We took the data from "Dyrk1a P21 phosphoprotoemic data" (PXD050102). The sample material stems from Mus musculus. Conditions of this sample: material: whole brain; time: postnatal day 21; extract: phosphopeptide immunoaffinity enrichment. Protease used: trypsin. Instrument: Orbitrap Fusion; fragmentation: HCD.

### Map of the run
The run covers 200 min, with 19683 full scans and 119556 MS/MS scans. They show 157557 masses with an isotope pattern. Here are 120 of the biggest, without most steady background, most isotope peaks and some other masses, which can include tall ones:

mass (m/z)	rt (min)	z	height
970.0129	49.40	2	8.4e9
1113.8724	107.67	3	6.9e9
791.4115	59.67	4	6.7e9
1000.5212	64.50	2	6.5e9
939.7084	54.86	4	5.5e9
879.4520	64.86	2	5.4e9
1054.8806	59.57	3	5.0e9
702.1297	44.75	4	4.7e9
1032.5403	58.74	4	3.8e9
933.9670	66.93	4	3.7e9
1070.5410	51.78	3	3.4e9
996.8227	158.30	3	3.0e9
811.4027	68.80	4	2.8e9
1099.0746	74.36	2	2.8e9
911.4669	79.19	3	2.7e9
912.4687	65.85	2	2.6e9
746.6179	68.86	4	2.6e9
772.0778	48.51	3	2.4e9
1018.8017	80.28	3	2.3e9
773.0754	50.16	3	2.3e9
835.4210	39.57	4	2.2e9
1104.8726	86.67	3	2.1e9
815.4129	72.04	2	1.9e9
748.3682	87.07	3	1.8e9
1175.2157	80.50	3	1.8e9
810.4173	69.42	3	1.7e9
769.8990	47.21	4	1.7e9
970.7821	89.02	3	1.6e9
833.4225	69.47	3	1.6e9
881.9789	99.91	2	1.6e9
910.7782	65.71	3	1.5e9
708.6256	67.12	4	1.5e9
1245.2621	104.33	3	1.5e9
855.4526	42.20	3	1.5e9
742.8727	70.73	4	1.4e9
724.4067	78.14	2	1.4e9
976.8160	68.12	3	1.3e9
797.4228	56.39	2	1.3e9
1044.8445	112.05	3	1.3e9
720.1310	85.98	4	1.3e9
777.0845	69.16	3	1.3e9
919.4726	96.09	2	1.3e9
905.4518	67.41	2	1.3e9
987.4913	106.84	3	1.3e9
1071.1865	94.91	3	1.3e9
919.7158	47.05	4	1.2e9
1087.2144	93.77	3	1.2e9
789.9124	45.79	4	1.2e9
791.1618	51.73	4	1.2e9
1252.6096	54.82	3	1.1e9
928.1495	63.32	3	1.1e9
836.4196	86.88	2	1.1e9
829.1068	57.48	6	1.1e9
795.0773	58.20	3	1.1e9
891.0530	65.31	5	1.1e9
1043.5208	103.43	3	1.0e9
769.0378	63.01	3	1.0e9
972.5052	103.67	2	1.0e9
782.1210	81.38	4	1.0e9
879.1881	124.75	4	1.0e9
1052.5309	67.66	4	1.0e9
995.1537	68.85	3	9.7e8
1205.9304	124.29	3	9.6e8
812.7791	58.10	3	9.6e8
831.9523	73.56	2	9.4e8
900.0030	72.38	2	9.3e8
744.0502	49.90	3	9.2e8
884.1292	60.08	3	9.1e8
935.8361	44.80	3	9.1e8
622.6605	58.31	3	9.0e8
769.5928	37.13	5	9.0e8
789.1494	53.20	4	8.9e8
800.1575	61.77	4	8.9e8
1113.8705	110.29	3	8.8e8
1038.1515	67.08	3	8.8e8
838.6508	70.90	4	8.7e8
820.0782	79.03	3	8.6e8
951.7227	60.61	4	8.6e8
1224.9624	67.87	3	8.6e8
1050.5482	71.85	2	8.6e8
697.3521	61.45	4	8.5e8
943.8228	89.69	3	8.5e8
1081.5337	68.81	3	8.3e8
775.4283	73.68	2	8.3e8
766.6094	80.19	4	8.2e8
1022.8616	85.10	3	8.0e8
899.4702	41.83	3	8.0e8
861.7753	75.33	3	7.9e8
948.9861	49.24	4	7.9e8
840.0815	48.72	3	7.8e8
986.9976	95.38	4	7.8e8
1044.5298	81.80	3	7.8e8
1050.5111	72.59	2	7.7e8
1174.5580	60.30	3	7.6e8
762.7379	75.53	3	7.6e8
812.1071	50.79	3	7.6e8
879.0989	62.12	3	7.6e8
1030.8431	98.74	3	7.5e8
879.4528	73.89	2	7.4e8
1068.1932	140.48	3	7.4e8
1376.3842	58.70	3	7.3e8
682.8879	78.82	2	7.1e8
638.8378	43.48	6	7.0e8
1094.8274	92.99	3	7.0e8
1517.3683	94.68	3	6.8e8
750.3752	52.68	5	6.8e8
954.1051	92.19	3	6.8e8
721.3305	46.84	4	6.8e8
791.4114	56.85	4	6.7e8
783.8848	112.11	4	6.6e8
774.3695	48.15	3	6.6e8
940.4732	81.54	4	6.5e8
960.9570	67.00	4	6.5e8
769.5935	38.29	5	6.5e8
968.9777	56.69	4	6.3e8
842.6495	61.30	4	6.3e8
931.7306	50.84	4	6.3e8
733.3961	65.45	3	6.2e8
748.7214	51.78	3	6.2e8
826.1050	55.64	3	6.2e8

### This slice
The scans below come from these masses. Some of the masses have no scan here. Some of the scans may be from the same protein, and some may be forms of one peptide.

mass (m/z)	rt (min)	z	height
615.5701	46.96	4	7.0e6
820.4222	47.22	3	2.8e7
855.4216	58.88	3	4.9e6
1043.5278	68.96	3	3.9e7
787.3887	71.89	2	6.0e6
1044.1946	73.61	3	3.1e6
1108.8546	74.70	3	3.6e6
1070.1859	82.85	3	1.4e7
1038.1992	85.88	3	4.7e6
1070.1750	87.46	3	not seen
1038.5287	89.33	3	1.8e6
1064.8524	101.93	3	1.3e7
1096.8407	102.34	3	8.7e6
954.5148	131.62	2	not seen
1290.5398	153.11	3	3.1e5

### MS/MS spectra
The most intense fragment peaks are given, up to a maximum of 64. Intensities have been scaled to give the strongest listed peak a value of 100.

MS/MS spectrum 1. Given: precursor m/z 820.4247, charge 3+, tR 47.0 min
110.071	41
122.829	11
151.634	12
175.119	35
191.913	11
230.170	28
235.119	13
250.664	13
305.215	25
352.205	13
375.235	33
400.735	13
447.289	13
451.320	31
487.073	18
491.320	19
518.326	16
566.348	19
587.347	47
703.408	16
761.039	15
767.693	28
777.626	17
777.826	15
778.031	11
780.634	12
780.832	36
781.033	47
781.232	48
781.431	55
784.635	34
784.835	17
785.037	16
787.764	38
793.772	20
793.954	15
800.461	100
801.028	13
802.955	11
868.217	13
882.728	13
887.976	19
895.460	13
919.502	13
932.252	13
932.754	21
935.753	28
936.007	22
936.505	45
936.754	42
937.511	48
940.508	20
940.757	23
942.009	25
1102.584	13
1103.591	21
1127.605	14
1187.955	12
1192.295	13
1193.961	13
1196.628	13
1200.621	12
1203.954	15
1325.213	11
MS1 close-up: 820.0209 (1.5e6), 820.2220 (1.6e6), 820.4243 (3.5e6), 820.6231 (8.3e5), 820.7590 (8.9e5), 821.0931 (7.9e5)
Putative peptide: (tmtpro)-AAAS(ph)PLGESGPSIHPHDK(tmtpro)
Conf.: almost certain
Other candidates: -
From: RNA polymerase II subunit A C-terminal domain phosphatase (Ctdp1, Q7TSG2)
Explained peaks:
y1: 451.320
y2: 566.348
y3: 703.408
y3^2+: 352.205
y4: 800.461
y4^2+: 400.735
y5: 937.511
y14^2+: 887.976
b2: 447.289
b3: 518.326
b6: 895.460
y5-H2O: 919.502
b4-H3PO4: 587.347
b10-H3PO4: 1127.605
precursor-H3PO4^3+: 787.764
imm H: 110.071
tag ion: 305.215

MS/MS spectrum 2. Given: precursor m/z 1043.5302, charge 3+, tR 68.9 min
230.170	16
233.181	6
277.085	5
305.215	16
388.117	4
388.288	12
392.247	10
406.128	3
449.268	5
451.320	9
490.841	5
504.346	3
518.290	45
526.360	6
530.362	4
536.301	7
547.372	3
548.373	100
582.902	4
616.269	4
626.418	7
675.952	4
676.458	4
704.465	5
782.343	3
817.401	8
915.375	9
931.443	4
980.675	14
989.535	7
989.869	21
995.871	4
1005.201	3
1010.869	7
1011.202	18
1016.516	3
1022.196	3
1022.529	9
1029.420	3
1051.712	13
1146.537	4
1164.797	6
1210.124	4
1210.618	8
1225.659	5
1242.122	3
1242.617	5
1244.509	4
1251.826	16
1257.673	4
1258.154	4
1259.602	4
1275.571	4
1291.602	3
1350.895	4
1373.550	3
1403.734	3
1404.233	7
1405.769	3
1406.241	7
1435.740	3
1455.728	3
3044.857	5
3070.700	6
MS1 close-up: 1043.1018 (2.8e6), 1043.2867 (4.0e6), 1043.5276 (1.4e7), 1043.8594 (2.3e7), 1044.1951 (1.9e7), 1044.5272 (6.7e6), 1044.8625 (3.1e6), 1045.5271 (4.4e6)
Putative peptide: (tmtpro)-SGS(ph)PSDNSGAEEM(ox)EVSLAK(tmtpro)PK(tmtpro)
Conf.: highly likely
Other candidates: -
From: RAC-alpha serine/threonine-protein kinase (Akt1, P31750)
Explained peaks:
y1: 451.320
y2: 548.373
y3: 980.675
y3^2+: 490.841
y4: 1051.712
y4^2+: 526.360
y5: 1164.797
y5^2+: 582.902
y6: 1251.826
y6^2+: 626.418
y7: 1350.895
y7^2+: 675.952
b1: 392.247
b2: 449.268
b3: 616.269
b6: 915.375
b7: 1029.420
b10: 1244.509
b11: 1373.550
y2-H2O: 530.362
b3-H3PO4: 518.290
b5-H2O: 782.343
b6-H3PO4: 817.401
b7-H3PO4: 931.443
b10-H3PO4: 1146.537
b11-H3PO4: 1275.571
b19-H3PO4^2+: 1242.122
precursor-H3PO4^3+: 1010.869
precursor-CH4SO^3+: 1022.196
int. EM(ox): 277.085
int. EEM(ox)-H2O: 388.117
int. EEM(ox): 406.128
int. AK(tmtpro): 504.346
int. SLAK(tmtpro): 704.465
tag ion: 305.215
y7^2+ isotope: 676.458
precursor-H3PO4^3+ isotope: 1011.202
precursor-CH4SO^3+ isotope: 1022.529
b19-H3PO4^2+ isotope: 1242.617

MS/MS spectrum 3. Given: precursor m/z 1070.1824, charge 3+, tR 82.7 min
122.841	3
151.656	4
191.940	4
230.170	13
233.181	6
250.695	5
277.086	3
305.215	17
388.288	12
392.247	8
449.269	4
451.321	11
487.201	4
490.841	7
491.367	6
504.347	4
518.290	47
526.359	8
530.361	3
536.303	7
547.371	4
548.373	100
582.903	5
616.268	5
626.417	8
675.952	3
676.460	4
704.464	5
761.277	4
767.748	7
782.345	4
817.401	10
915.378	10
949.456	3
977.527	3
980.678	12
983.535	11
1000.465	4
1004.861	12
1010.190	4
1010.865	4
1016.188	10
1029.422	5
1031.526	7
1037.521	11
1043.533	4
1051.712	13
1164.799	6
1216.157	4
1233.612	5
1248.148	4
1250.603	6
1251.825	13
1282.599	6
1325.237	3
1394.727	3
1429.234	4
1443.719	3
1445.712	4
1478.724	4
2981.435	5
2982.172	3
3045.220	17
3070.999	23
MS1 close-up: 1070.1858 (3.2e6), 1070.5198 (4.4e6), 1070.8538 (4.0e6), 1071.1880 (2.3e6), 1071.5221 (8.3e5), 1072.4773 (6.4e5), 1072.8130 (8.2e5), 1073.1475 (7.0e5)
Relative to scan 2, this peptide measures about 79.96 Da heavier. The peaks in common include that scan's y3^2+, y4, y4^2+, y5, y5^2+, y6, y6^2+ and y7^2+.
Putative peptide: (tmtpro)-SGS(ph)PSDNS(ph)GAEEM(ox)EVSLAK(tmtpro)PK(tmtpro)
Conf.: almost certain
Other candidates: -
From: RAC-alpha serine/threonine-protein kinase (Akt1, P31750)
Explained peaks:
y1: 451.321
y2: 548.373
y3: 980.678
y3^2+: 490.841
y4: 1051.712
y4^2+: 526.359
y5: 1164.799
y5^2+: 582.903
y6: 1251.825
y6^2+: 626.417
y7^2+: 675.952
b1: 392.247
b2: 449.269
b3: 616.268
b6: 915.378
b7: 1029.422
y2-H2O: 530.361
y18-H3PO4^2+: 1248.148
b3-H3PO4: 518.290
b5-H2O: 782.345
b6-H3PO4: 817.401
precursor-H3PO4^3+: 1037.521
int. EM(ox): 277.086
int. AK(tmtpro): 504.347
int. SLAK(tmtpro): 704.464
tag ion: 305.215
y7^2+ isotope: 676.460

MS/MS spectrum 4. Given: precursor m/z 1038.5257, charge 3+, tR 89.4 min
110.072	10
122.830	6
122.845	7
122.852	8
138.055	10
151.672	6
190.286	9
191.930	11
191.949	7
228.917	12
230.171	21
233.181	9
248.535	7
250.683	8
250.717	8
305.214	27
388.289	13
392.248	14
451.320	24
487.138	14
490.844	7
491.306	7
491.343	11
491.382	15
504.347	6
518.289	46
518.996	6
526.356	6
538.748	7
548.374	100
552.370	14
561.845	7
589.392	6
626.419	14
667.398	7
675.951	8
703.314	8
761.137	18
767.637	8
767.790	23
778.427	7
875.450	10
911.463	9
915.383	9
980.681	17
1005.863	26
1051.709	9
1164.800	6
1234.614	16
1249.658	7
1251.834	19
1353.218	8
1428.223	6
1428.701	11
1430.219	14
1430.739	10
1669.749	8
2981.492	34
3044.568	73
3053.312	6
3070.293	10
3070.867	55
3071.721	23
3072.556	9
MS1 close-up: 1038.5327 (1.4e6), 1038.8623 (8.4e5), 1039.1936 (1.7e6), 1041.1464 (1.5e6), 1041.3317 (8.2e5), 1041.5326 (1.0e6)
Against scan 2, this peptide measures about 15.01 Da lighter. Recurring here: that scan's y3, y3^2+, y4, y4^2+, y5, y6, y6^2+ and y7^2+.
Putative peptide: (tmtpro)-SGS(ph)PSDN(deam)SGAEEMEVSLAK(tmtpro)PK(tmtpro)
Conf.: highly likely
Other candidates: -
From: RAC-alpha serine/threonine-protein kinase (Akt1, P31750)
Explained peaks:
y1: 451.320
y2: 548.374
y3: 980.681
y3^2+: 490.844
y4: 1051.709
y4^2+: 526.356
y5: 1164.800
y6: 1251.834
y6^2+: 626.419
y7^2+: 675.951
y18^2+: 1249.658
b1: 392.248
b6: 915.383
b3-H3PO4: 518.289
b19-H3PO4^2+: 1234.614
precursor-H3PO4^3+: 1005.863
tag ion: 305.214

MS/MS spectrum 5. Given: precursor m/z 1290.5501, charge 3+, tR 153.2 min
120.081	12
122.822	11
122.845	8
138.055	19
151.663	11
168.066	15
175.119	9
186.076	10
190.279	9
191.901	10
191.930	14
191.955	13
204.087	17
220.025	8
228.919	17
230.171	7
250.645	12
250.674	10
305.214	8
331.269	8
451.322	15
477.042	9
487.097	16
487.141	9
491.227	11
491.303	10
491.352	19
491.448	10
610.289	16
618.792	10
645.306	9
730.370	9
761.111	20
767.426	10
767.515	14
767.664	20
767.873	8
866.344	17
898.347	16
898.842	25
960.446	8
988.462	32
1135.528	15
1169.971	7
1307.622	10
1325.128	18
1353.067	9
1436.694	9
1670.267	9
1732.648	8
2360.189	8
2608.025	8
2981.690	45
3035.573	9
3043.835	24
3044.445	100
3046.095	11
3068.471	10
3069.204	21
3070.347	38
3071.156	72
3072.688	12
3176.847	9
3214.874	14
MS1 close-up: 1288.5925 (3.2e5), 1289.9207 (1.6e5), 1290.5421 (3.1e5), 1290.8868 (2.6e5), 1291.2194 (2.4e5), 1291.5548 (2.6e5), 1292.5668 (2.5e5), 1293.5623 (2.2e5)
Putative peptide: (tmtpro)-YFDEEFTAQMITIT(ph)PPDQDDSM(ox)EC(cam)VDSER
Conf.: about even
Other candidates: (tmtpro)-YFDEEFTAQMIT(ph)ITPPDQDDSM(ox)EC(cam)VDSER [less likely]
From: RAC-alpha serine/threonine-protein kinase (Akt1, P31750), if the peptide is right
Explained peaks under the best match:
y1: 175.119
y15^2+: 898.347
b3: 730.370
b5: 988.462
b6: 1135.528
b8: 1307.622
y15-CH4SO^2+: 866.344
imm F: 120.081
tag ion: 305.214
y15^2+ isotope: 898.842

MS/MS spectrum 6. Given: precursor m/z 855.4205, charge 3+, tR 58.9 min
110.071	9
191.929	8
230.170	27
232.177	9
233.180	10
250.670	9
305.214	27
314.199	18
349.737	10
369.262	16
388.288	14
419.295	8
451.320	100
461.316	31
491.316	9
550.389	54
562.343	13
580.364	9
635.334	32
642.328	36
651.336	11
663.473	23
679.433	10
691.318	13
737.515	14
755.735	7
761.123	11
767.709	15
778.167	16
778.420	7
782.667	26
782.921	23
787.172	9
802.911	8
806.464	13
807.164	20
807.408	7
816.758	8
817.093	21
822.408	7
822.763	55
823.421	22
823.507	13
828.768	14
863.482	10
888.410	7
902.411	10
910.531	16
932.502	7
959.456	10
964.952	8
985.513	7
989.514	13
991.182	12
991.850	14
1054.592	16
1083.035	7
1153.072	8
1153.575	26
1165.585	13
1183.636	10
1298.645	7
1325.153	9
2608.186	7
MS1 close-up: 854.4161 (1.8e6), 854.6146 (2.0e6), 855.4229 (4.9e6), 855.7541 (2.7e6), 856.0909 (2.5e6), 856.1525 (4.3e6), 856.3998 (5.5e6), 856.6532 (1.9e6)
Putative peptide: (tmtpro)-RPS(ph)VC(cam)GPQDEGSSC(cam)LVK(tmtpro)
Conf.: almost certain
Other candidates: -
From: Leucine zipper protein 2 (Luzp2, Q8BGY3)
Explained peaks:
y1: 451.320
y2: 550.389
y3: 663.473
y4: 823.507
y5: 910.531
y7: 1054.592
y8: 1183.636
y9: 1298.645
b1: 461.316
b9^2+: 691.318
b3-H3PO4^2+: 314.199
b4-NH3: 807.408
b9-H3PO4^2+: 642.328
b14-H3PO4^2+: 902.411
precursor-H3PO4^3+: 822.763
tag ion: 305.214

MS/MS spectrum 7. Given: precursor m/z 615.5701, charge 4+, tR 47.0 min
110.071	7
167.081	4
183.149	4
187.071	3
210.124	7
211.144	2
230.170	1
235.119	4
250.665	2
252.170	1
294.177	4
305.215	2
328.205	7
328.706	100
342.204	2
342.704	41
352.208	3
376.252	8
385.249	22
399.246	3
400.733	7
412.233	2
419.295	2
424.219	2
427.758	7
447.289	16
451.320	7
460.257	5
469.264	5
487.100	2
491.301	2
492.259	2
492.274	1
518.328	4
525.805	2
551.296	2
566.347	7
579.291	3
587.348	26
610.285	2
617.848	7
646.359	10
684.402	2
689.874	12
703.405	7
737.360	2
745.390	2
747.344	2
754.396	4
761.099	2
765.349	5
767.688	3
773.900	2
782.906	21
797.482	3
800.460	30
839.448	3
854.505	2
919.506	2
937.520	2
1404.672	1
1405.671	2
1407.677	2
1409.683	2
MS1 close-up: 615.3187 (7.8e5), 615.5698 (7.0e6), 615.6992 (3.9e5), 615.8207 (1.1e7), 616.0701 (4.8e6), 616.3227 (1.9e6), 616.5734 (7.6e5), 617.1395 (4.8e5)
The same neutral mass as scan 1, in a different charge state and at about the same time. Recurring here: scan 1's b3, y1, y2, y3, y3^2+, y4, y4^2+ and y5.
Putative peptide: (tmtpro)-AAAS(ph)PLGESGPSIHPHDK(tmtpro)
Conf.: almost certain
Other candidates: -
From: RNA polymerase II subunit A C-terminal domain phosphatase (Ctdp1, Q7TSG2)
Explained peaks:
y1: 451.320
y2: 566.347
y3: 703.405
y3^2+: 352.208
y4: 800.460
y4^2+: 400.733
y5: 937.520
y5^2+: 469.264
y6^2+: 525.805
y8^2+: 617.848
y8^3+: 412.233
y9^2+: 646.359
y10^2+: 689.874
y11^2+: 754.396
y12^2+: 782.906
y13^2+: 839.448
b1: 376.252
b2: 447.289
b3: 518.328
y5-H2O: 919.506
y11-H2O^2+: 745.390
y12-H2O^2+: 773.900
b4-H3PO4: 587.348
b5-H3PO4: 684.402
b6-H3PO4: 797.482
b7-H3PO4: 854.505
a2: 419.295
int. PL-CO: 183.149
int. GE: 187.071
int. PL: 211.144
int. HP: 235.119
imm H: 110.071
tag ion: 305.215

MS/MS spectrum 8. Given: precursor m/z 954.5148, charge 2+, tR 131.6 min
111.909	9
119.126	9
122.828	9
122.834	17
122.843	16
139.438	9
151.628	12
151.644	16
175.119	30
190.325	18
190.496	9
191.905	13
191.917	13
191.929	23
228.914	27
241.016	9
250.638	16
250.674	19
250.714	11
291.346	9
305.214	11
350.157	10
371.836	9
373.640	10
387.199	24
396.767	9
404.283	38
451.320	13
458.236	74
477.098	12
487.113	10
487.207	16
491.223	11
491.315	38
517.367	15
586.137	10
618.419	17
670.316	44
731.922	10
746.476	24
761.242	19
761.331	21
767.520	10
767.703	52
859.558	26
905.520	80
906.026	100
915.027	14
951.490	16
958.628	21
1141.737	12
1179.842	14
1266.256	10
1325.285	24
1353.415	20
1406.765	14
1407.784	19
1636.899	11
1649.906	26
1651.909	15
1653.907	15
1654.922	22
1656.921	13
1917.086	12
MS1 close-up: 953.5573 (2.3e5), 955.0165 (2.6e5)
Putative peptide: (tmtpro)-VLTQLVLS(ph)PDAPDR
Conf.: almost certain
Other candidates: -
From: RNA polymerase II subunit A C-terminal domain phosphatase (Ctdp1, Q7TSG2)
Explained peaks:
y1: 175.119
y3: 387.199
y4: 458.236
y6: 670.316
b1: 404.283
b2: 517.367
b3: 618.419
b4: 746.476
b5: 859.558
b6: 958.628
y9-H3PO4: 951.490
y13-H3PO4: 1406.765
precursor-H3PO4^2+: 905.520
tag ion: 305.214
precursor-H3PO4^2+ isotope: 906.026

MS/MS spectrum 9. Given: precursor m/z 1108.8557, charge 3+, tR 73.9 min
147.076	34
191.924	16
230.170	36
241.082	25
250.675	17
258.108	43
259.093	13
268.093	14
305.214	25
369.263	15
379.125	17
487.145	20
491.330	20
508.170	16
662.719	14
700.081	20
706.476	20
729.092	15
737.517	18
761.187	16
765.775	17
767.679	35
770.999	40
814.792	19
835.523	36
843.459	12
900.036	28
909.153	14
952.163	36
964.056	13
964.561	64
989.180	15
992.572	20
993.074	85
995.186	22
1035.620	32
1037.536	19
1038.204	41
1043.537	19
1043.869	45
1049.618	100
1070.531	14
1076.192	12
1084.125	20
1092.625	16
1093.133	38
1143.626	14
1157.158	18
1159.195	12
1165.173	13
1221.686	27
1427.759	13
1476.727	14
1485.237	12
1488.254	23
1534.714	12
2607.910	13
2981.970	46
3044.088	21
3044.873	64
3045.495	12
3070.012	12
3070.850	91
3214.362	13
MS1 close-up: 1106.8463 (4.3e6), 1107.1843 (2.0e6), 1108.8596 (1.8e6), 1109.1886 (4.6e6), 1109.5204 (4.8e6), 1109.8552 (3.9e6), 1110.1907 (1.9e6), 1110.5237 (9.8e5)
Putative peptide: no peptide assigned

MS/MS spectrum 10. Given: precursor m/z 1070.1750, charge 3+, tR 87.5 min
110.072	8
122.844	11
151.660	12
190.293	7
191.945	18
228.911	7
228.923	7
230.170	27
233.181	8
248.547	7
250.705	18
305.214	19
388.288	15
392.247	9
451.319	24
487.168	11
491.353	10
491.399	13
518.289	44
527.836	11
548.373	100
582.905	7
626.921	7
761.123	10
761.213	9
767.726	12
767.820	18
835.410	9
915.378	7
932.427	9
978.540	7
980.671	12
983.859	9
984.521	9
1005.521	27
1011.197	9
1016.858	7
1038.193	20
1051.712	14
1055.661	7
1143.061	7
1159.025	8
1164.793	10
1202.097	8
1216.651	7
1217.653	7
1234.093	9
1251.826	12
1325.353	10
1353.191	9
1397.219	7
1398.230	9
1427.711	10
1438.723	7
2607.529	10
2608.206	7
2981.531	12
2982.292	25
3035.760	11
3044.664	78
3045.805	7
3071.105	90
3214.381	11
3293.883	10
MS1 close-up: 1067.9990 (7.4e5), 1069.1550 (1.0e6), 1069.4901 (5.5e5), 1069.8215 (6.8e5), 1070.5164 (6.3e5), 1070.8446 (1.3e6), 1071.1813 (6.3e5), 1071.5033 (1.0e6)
Same precursor as scan 3, but 5 min later. Recurring here: scan 3's b6, y1, y2, y3, y4, y5, y5^2+ and y6.
Putative peptide: (tmtpro)-SGS(ph)PSDNS(ph)GAEEM(ox)EVSLAK(tmtpro)PK(tmtpro)
Conf.: highly likely
Other candidates: (tmtpro)-SGS(ph)PS(ph)DNSGAEEM(ox)EVSLAK(tmtpro)PK(tmtpro) [less likely]
From: RAC-alpha serine/threonine-protein kinase (Akt1, P31750)
Explained peaks under the best match:
y1: 451.319
y2: 548.373
y3: 980.671
y4: 1051.712
y5: 1164.793
y5^2+: 582.905
y6: 1251.826
b1: 392.247
b6: 915.378
b3-H3PO4: 518.289
tag ion: 305.214

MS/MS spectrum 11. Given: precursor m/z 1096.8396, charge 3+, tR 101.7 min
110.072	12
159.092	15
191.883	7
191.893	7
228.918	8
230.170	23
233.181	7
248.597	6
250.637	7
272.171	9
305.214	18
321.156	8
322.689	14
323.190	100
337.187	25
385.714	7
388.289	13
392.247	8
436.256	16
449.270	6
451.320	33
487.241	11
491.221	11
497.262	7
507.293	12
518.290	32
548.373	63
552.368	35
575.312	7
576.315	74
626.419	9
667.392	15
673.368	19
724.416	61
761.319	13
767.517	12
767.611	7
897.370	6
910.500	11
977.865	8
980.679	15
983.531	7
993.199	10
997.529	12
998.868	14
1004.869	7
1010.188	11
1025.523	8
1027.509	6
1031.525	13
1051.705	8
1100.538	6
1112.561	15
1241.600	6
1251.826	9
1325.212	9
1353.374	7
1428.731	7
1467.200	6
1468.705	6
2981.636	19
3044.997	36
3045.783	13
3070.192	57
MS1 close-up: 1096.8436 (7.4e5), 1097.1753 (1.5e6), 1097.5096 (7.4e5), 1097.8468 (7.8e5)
Compared with scan 3, this peptide measures about 79.97 Da heavier. Recurring here: that scan's b1, b2, y1, y2, y3, y4, y6 and y6^2+.
Putative peptide: (tmtpro)-SGS(ph)PS(ph)DNS(ph)GAEEM(ox)EVSLAK(tmtpro)PK(tmtpro)
Conf.: highly likely
Other candidates: -
From: RAC-alpha serine/threonine-protein kinase (Akt1, P31750)
Explained peaks:
y1: 451.320
y2: 548.373
y3: 980.679
y4: 1051.705
y6: 1251.826
y6^2+: 626.419
b1: 392.247
b2: 449.270
b3-H3PO4: 518.290
b6-H3PO4: 897.370
tag ion: 305.214

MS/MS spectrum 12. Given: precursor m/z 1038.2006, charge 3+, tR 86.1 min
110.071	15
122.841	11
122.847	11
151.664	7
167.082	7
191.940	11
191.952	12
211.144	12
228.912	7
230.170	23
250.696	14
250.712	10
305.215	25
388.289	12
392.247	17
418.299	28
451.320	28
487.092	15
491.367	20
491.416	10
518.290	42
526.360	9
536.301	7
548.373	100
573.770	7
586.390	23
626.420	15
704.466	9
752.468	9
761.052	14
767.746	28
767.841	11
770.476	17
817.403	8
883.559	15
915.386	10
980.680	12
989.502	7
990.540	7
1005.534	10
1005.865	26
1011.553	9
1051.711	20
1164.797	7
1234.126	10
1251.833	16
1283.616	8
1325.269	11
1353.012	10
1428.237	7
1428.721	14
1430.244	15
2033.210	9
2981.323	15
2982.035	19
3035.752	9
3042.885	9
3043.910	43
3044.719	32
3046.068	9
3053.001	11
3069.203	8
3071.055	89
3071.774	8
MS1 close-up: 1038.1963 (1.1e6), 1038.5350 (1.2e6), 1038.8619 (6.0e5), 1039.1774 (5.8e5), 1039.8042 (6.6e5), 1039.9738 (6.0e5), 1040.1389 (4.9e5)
Putative peptide: (tmtpro)-SGSPS(ph)DNSGAEEMEVSLAK(tmtpro)PK(tmtpro)
Conf.: about even
Other candidates: (tmtpro)-SGS(ph)PSDNSGAEEMEVSLAK(tmtpro)PK(tmtpro) [about even]
From: RAC-alpha serine/threonine-protein kinase (Akt1, P31750)
Explained peaks under the best match:
y1: 451.320
y2: 548.373
y3: 980.680
y4: 1051.711
y4^2+: 526.360
y5: 1164.797
y6: 1251.833
y6^2+: 626.420
b1: 392.247
b3: 536.301
b6: 915.386
b3-H2O: 518.290
b6-H3PO4: 817.403
b19-H3PO4^2+: 1234.126
precursor-H3PO4^3+: 1005.534
int. SLAK(tmtpro): 704.466
tag ion: 305.215
precursor-H3PO4^3+ isotope: 1005.865

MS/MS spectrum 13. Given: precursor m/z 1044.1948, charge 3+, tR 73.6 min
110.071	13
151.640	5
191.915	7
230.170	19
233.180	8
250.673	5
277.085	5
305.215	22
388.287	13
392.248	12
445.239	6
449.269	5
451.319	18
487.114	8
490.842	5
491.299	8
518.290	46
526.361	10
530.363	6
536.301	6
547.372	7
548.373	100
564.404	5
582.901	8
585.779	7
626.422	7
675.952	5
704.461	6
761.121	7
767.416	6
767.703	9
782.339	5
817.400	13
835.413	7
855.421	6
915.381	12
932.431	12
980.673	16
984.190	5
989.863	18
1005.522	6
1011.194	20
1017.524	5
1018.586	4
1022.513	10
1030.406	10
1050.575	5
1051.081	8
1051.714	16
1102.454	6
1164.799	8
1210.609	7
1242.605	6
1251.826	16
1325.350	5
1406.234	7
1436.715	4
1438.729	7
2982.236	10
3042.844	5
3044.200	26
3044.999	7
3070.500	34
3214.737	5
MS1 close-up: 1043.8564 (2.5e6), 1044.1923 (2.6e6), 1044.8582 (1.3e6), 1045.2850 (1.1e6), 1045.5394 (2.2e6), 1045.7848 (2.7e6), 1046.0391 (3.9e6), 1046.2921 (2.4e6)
Putative peptide: (tmtpro)-SGSPS(ph)DN(deam)SGAEEM(ox)EVSLAK(tmtpro)PK(tmtpro) at M+1
Conf.: highly likely
Other candidates: -
From: RAC-alpha serine/threonine-protein kinase (Akt1, P31750)
Explained peaks:
y1: 451.319
y2: 548.373
y3: 980.673
y3^2+: 490.842
y4: 1051.714
y4^2+: 526.361
y5: 1164.799
y5^2+: 582.901
y6: 1251.826
y6^2+: 626.422
y7^2+: 675.952
y14^2+: 1050.575
b1: 392.248
b2: 449.269
b3: 536.301
b6: 915.381
b7: 1030.406
y2-H2O: 530.363
y14-CH4SO^2+: 1018.586
b3-H2O: 518.290
b5-H2O: 782.339
b6-H3PO4: 817.400
b7-H3PO4: 932.431
b19-H3PO4^2+: 1242.605
precursor-H3PO4^3+: 1011.194
int. EM(ox): 277.085
int. SLAK(tmtpro): 704.461
tag ion: 305.215
y14^2+ isotope: 1051.081

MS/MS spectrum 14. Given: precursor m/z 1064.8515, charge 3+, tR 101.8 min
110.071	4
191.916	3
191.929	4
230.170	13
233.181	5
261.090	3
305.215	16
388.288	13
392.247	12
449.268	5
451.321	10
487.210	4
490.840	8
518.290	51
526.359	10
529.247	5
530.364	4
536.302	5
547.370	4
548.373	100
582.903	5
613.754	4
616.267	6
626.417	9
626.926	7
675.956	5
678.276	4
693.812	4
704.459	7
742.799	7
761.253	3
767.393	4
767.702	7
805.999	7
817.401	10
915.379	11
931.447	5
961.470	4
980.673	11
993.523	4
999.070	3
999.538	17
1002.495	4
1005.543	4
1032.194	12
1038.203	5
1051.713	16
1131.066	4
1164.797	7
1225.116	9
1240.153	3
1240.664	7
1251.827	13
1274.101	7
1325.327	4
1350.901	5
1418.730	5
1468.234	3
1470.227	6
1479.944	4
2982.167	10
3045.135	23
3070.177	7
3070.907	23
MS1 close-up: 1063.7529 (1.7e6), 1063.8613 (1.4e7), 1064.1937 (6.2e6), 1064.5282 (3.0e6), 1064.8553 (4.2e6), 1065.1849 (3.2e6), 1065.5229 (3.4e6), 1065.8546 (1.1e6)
Relative to scan 10, the neutral mass is about 15.97 Da lighter. Recurring here: that scan's b6, y1, y2, y3, y4, y5, y5^2+ and y6.
Putative peptide: (tmtpro)-SGS(ph)PSDNS(ph)GAEEMEVSLAK(tmtpro)PK(tmtpro)
Conf.: almost certain
Other candidates: -
From: RAC-alpha serine/threonine-protein kinase (Akt1, P31750)
Explained peaks:
y1: 451.321
y2: 548.373
y3: 980.673
y3^2+: 490.840
y4: 1051.713
y4^2+: 526.359
y5: 1164.797
y5^2+: 582.903
y6: 1251.827
y6^2+: 626.417
y7: 1350.901
y7^2+: 675.956
y8: 1479.944
y9^2+: 805.999
y13^2+: 999.070
b1: 392.247
b2: 449.268
b3: 616.267
b6: 915.379
y2-H2O: 530.364
y15-NH3^2+: 1131.066
y18-H3PO4^2+: 1240.153
b3-H3PO4: 518.290
b6-H3PO4: 817.401
b7-H3PO4: 931.447
b19-H3PO4^2+: 1274.101
precursor-H3PO4^3+: 1032.194
int. EM: 261.090
int. SLAK(tmtpro): 704.459
tag ion: 305.215
y18-H3PO4^2+ isotope: 1240.664

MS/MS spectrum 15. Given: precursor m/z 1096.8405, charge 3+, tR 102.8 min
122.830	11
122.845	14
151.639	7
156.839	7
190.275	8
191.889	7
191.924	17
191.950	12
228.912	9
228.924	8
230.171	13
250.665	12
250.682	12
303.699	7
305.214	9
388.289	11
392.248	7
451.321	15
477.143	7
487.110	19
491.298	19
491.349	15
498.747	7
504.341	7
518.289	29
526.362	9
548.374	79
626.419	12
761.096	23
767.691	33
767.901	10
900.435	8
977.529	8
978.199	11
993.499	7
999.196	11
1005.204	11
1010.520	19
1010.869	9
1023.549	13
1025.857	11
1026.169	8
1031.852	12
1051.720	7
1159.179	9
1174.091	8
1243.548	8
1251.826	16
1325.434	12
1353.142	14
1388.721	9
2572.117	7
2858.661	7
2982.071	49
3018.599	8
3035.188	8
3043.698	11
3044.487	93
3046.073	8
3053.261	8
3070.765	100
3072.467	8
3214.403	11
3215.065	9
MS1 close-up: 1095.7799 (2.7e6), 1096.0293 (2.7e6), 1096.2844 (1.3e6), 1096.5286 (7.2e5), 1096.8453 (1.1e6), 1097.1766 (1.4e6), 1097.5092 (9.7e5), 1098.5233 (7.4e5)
Same precursor as scan 11. The peaks in common include scan 11's b1, y1, y2, y4, y6 and y6^2+.
Putative peptide: (tmtpro)-SGS(ph)PS(ph)DNS(ph)GAEEM(ox)EVSLAK(tmtpro)PK(tmtpro)
Conf.: highly likely
Other candidates: -
From: RAC-alpha serine/threonine-protein kinase (Akt1, P31750)
Explained peaks:
y1: 451.321
y2: 548.374
y4: 1051.720
y4^2+: 526.362
y6: 1251.826
y6^2+: 626.419
b1: 392.248
b3-H3PO4: 518.289
tag ion: 305.214

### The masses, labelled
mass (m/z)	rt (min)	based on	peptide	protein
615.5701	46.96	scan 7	(tmtpro)-AAAS(ph)PLGESGPSIHPHDK(tmtpro)	Ctdp1
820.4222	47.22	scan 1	(tmtpro)-AAAS(ph)PLGESGPSIHPHDK(tmtpro)	Ctdp1
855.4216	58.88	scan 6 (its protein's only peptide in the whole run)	(tmtpro)-RPS(ph)VC(cam)GPQDEGSSC(cam)LVK(tmtpro)	Luzp2 (rests on one peptide)
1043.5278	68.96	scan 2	(tmtpro)-SGS(ph)PSDNSGAEEM(ox)EVSLAK(tmtpro)PK(tmtpro)	Akt1
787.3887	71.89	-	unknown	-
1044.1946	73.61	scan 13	(tmtpro)-SGSPS(ph)DN(deam)SGAEEM(ox)EVSLAK(tmtpro)PK(tmtpro) at M+1	Akt1
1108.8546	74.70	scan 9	unknown	-
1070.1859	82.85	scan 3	(tmtpro)-SGS(ph)PSDNS(ph)GAEEM(ox)EVSLAK(tmtpro)PK(tmtpro)	Akt1
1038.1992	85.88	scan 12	(tmtpro)-SGSPS(ph)DNSGAEEMEVSLAK(tmtpro)PK(tmtpro) (site uncertain)	Akt1
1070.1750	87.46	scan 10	(tmtpro)-SGS(ph)PSDNS(ph)GAEEM(ox)EVSLAK(tmtpro)PK(tmtpro) (site uncertain)	Akt1
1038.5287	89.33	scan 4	(tmtpro)-SGS(ph)PSDN(deam)SGAEEMEVSLAK(tmtpro)PK(tmtpro)	Akt1
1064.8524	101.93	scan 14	(tmtpro)-SGS(ph)PSDNS(ph)GAEEMEVSLAK(tmtpro)PK(tmtpro)	Akt1
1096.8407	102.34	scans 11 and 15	(tmtpro)-SGS(ph)PS(ph)DNS(ph)GAEEM(ox)EVSLAK(tmtpro)PK(tmtpro)	Akt1
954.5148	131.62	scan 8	(tmtpro)-VLTQLVLS(ph)PDAPDR	Ctdp1
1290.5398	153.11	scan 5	(tmtpro)-YFDEEFTAQMITIT(ph)PPDQDDSM(ox)EC(cam)VDSER (only a guess)	Akt1, if the peptide is right

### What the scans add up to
- Scans 1, 7 and 8: 2 peptides of RNA polymerase II subunit A C-terminal domain phosphatase (Ctdp1, Q7TSG2). These scans cover residues 499-516 and 657-670 of its 960 residues.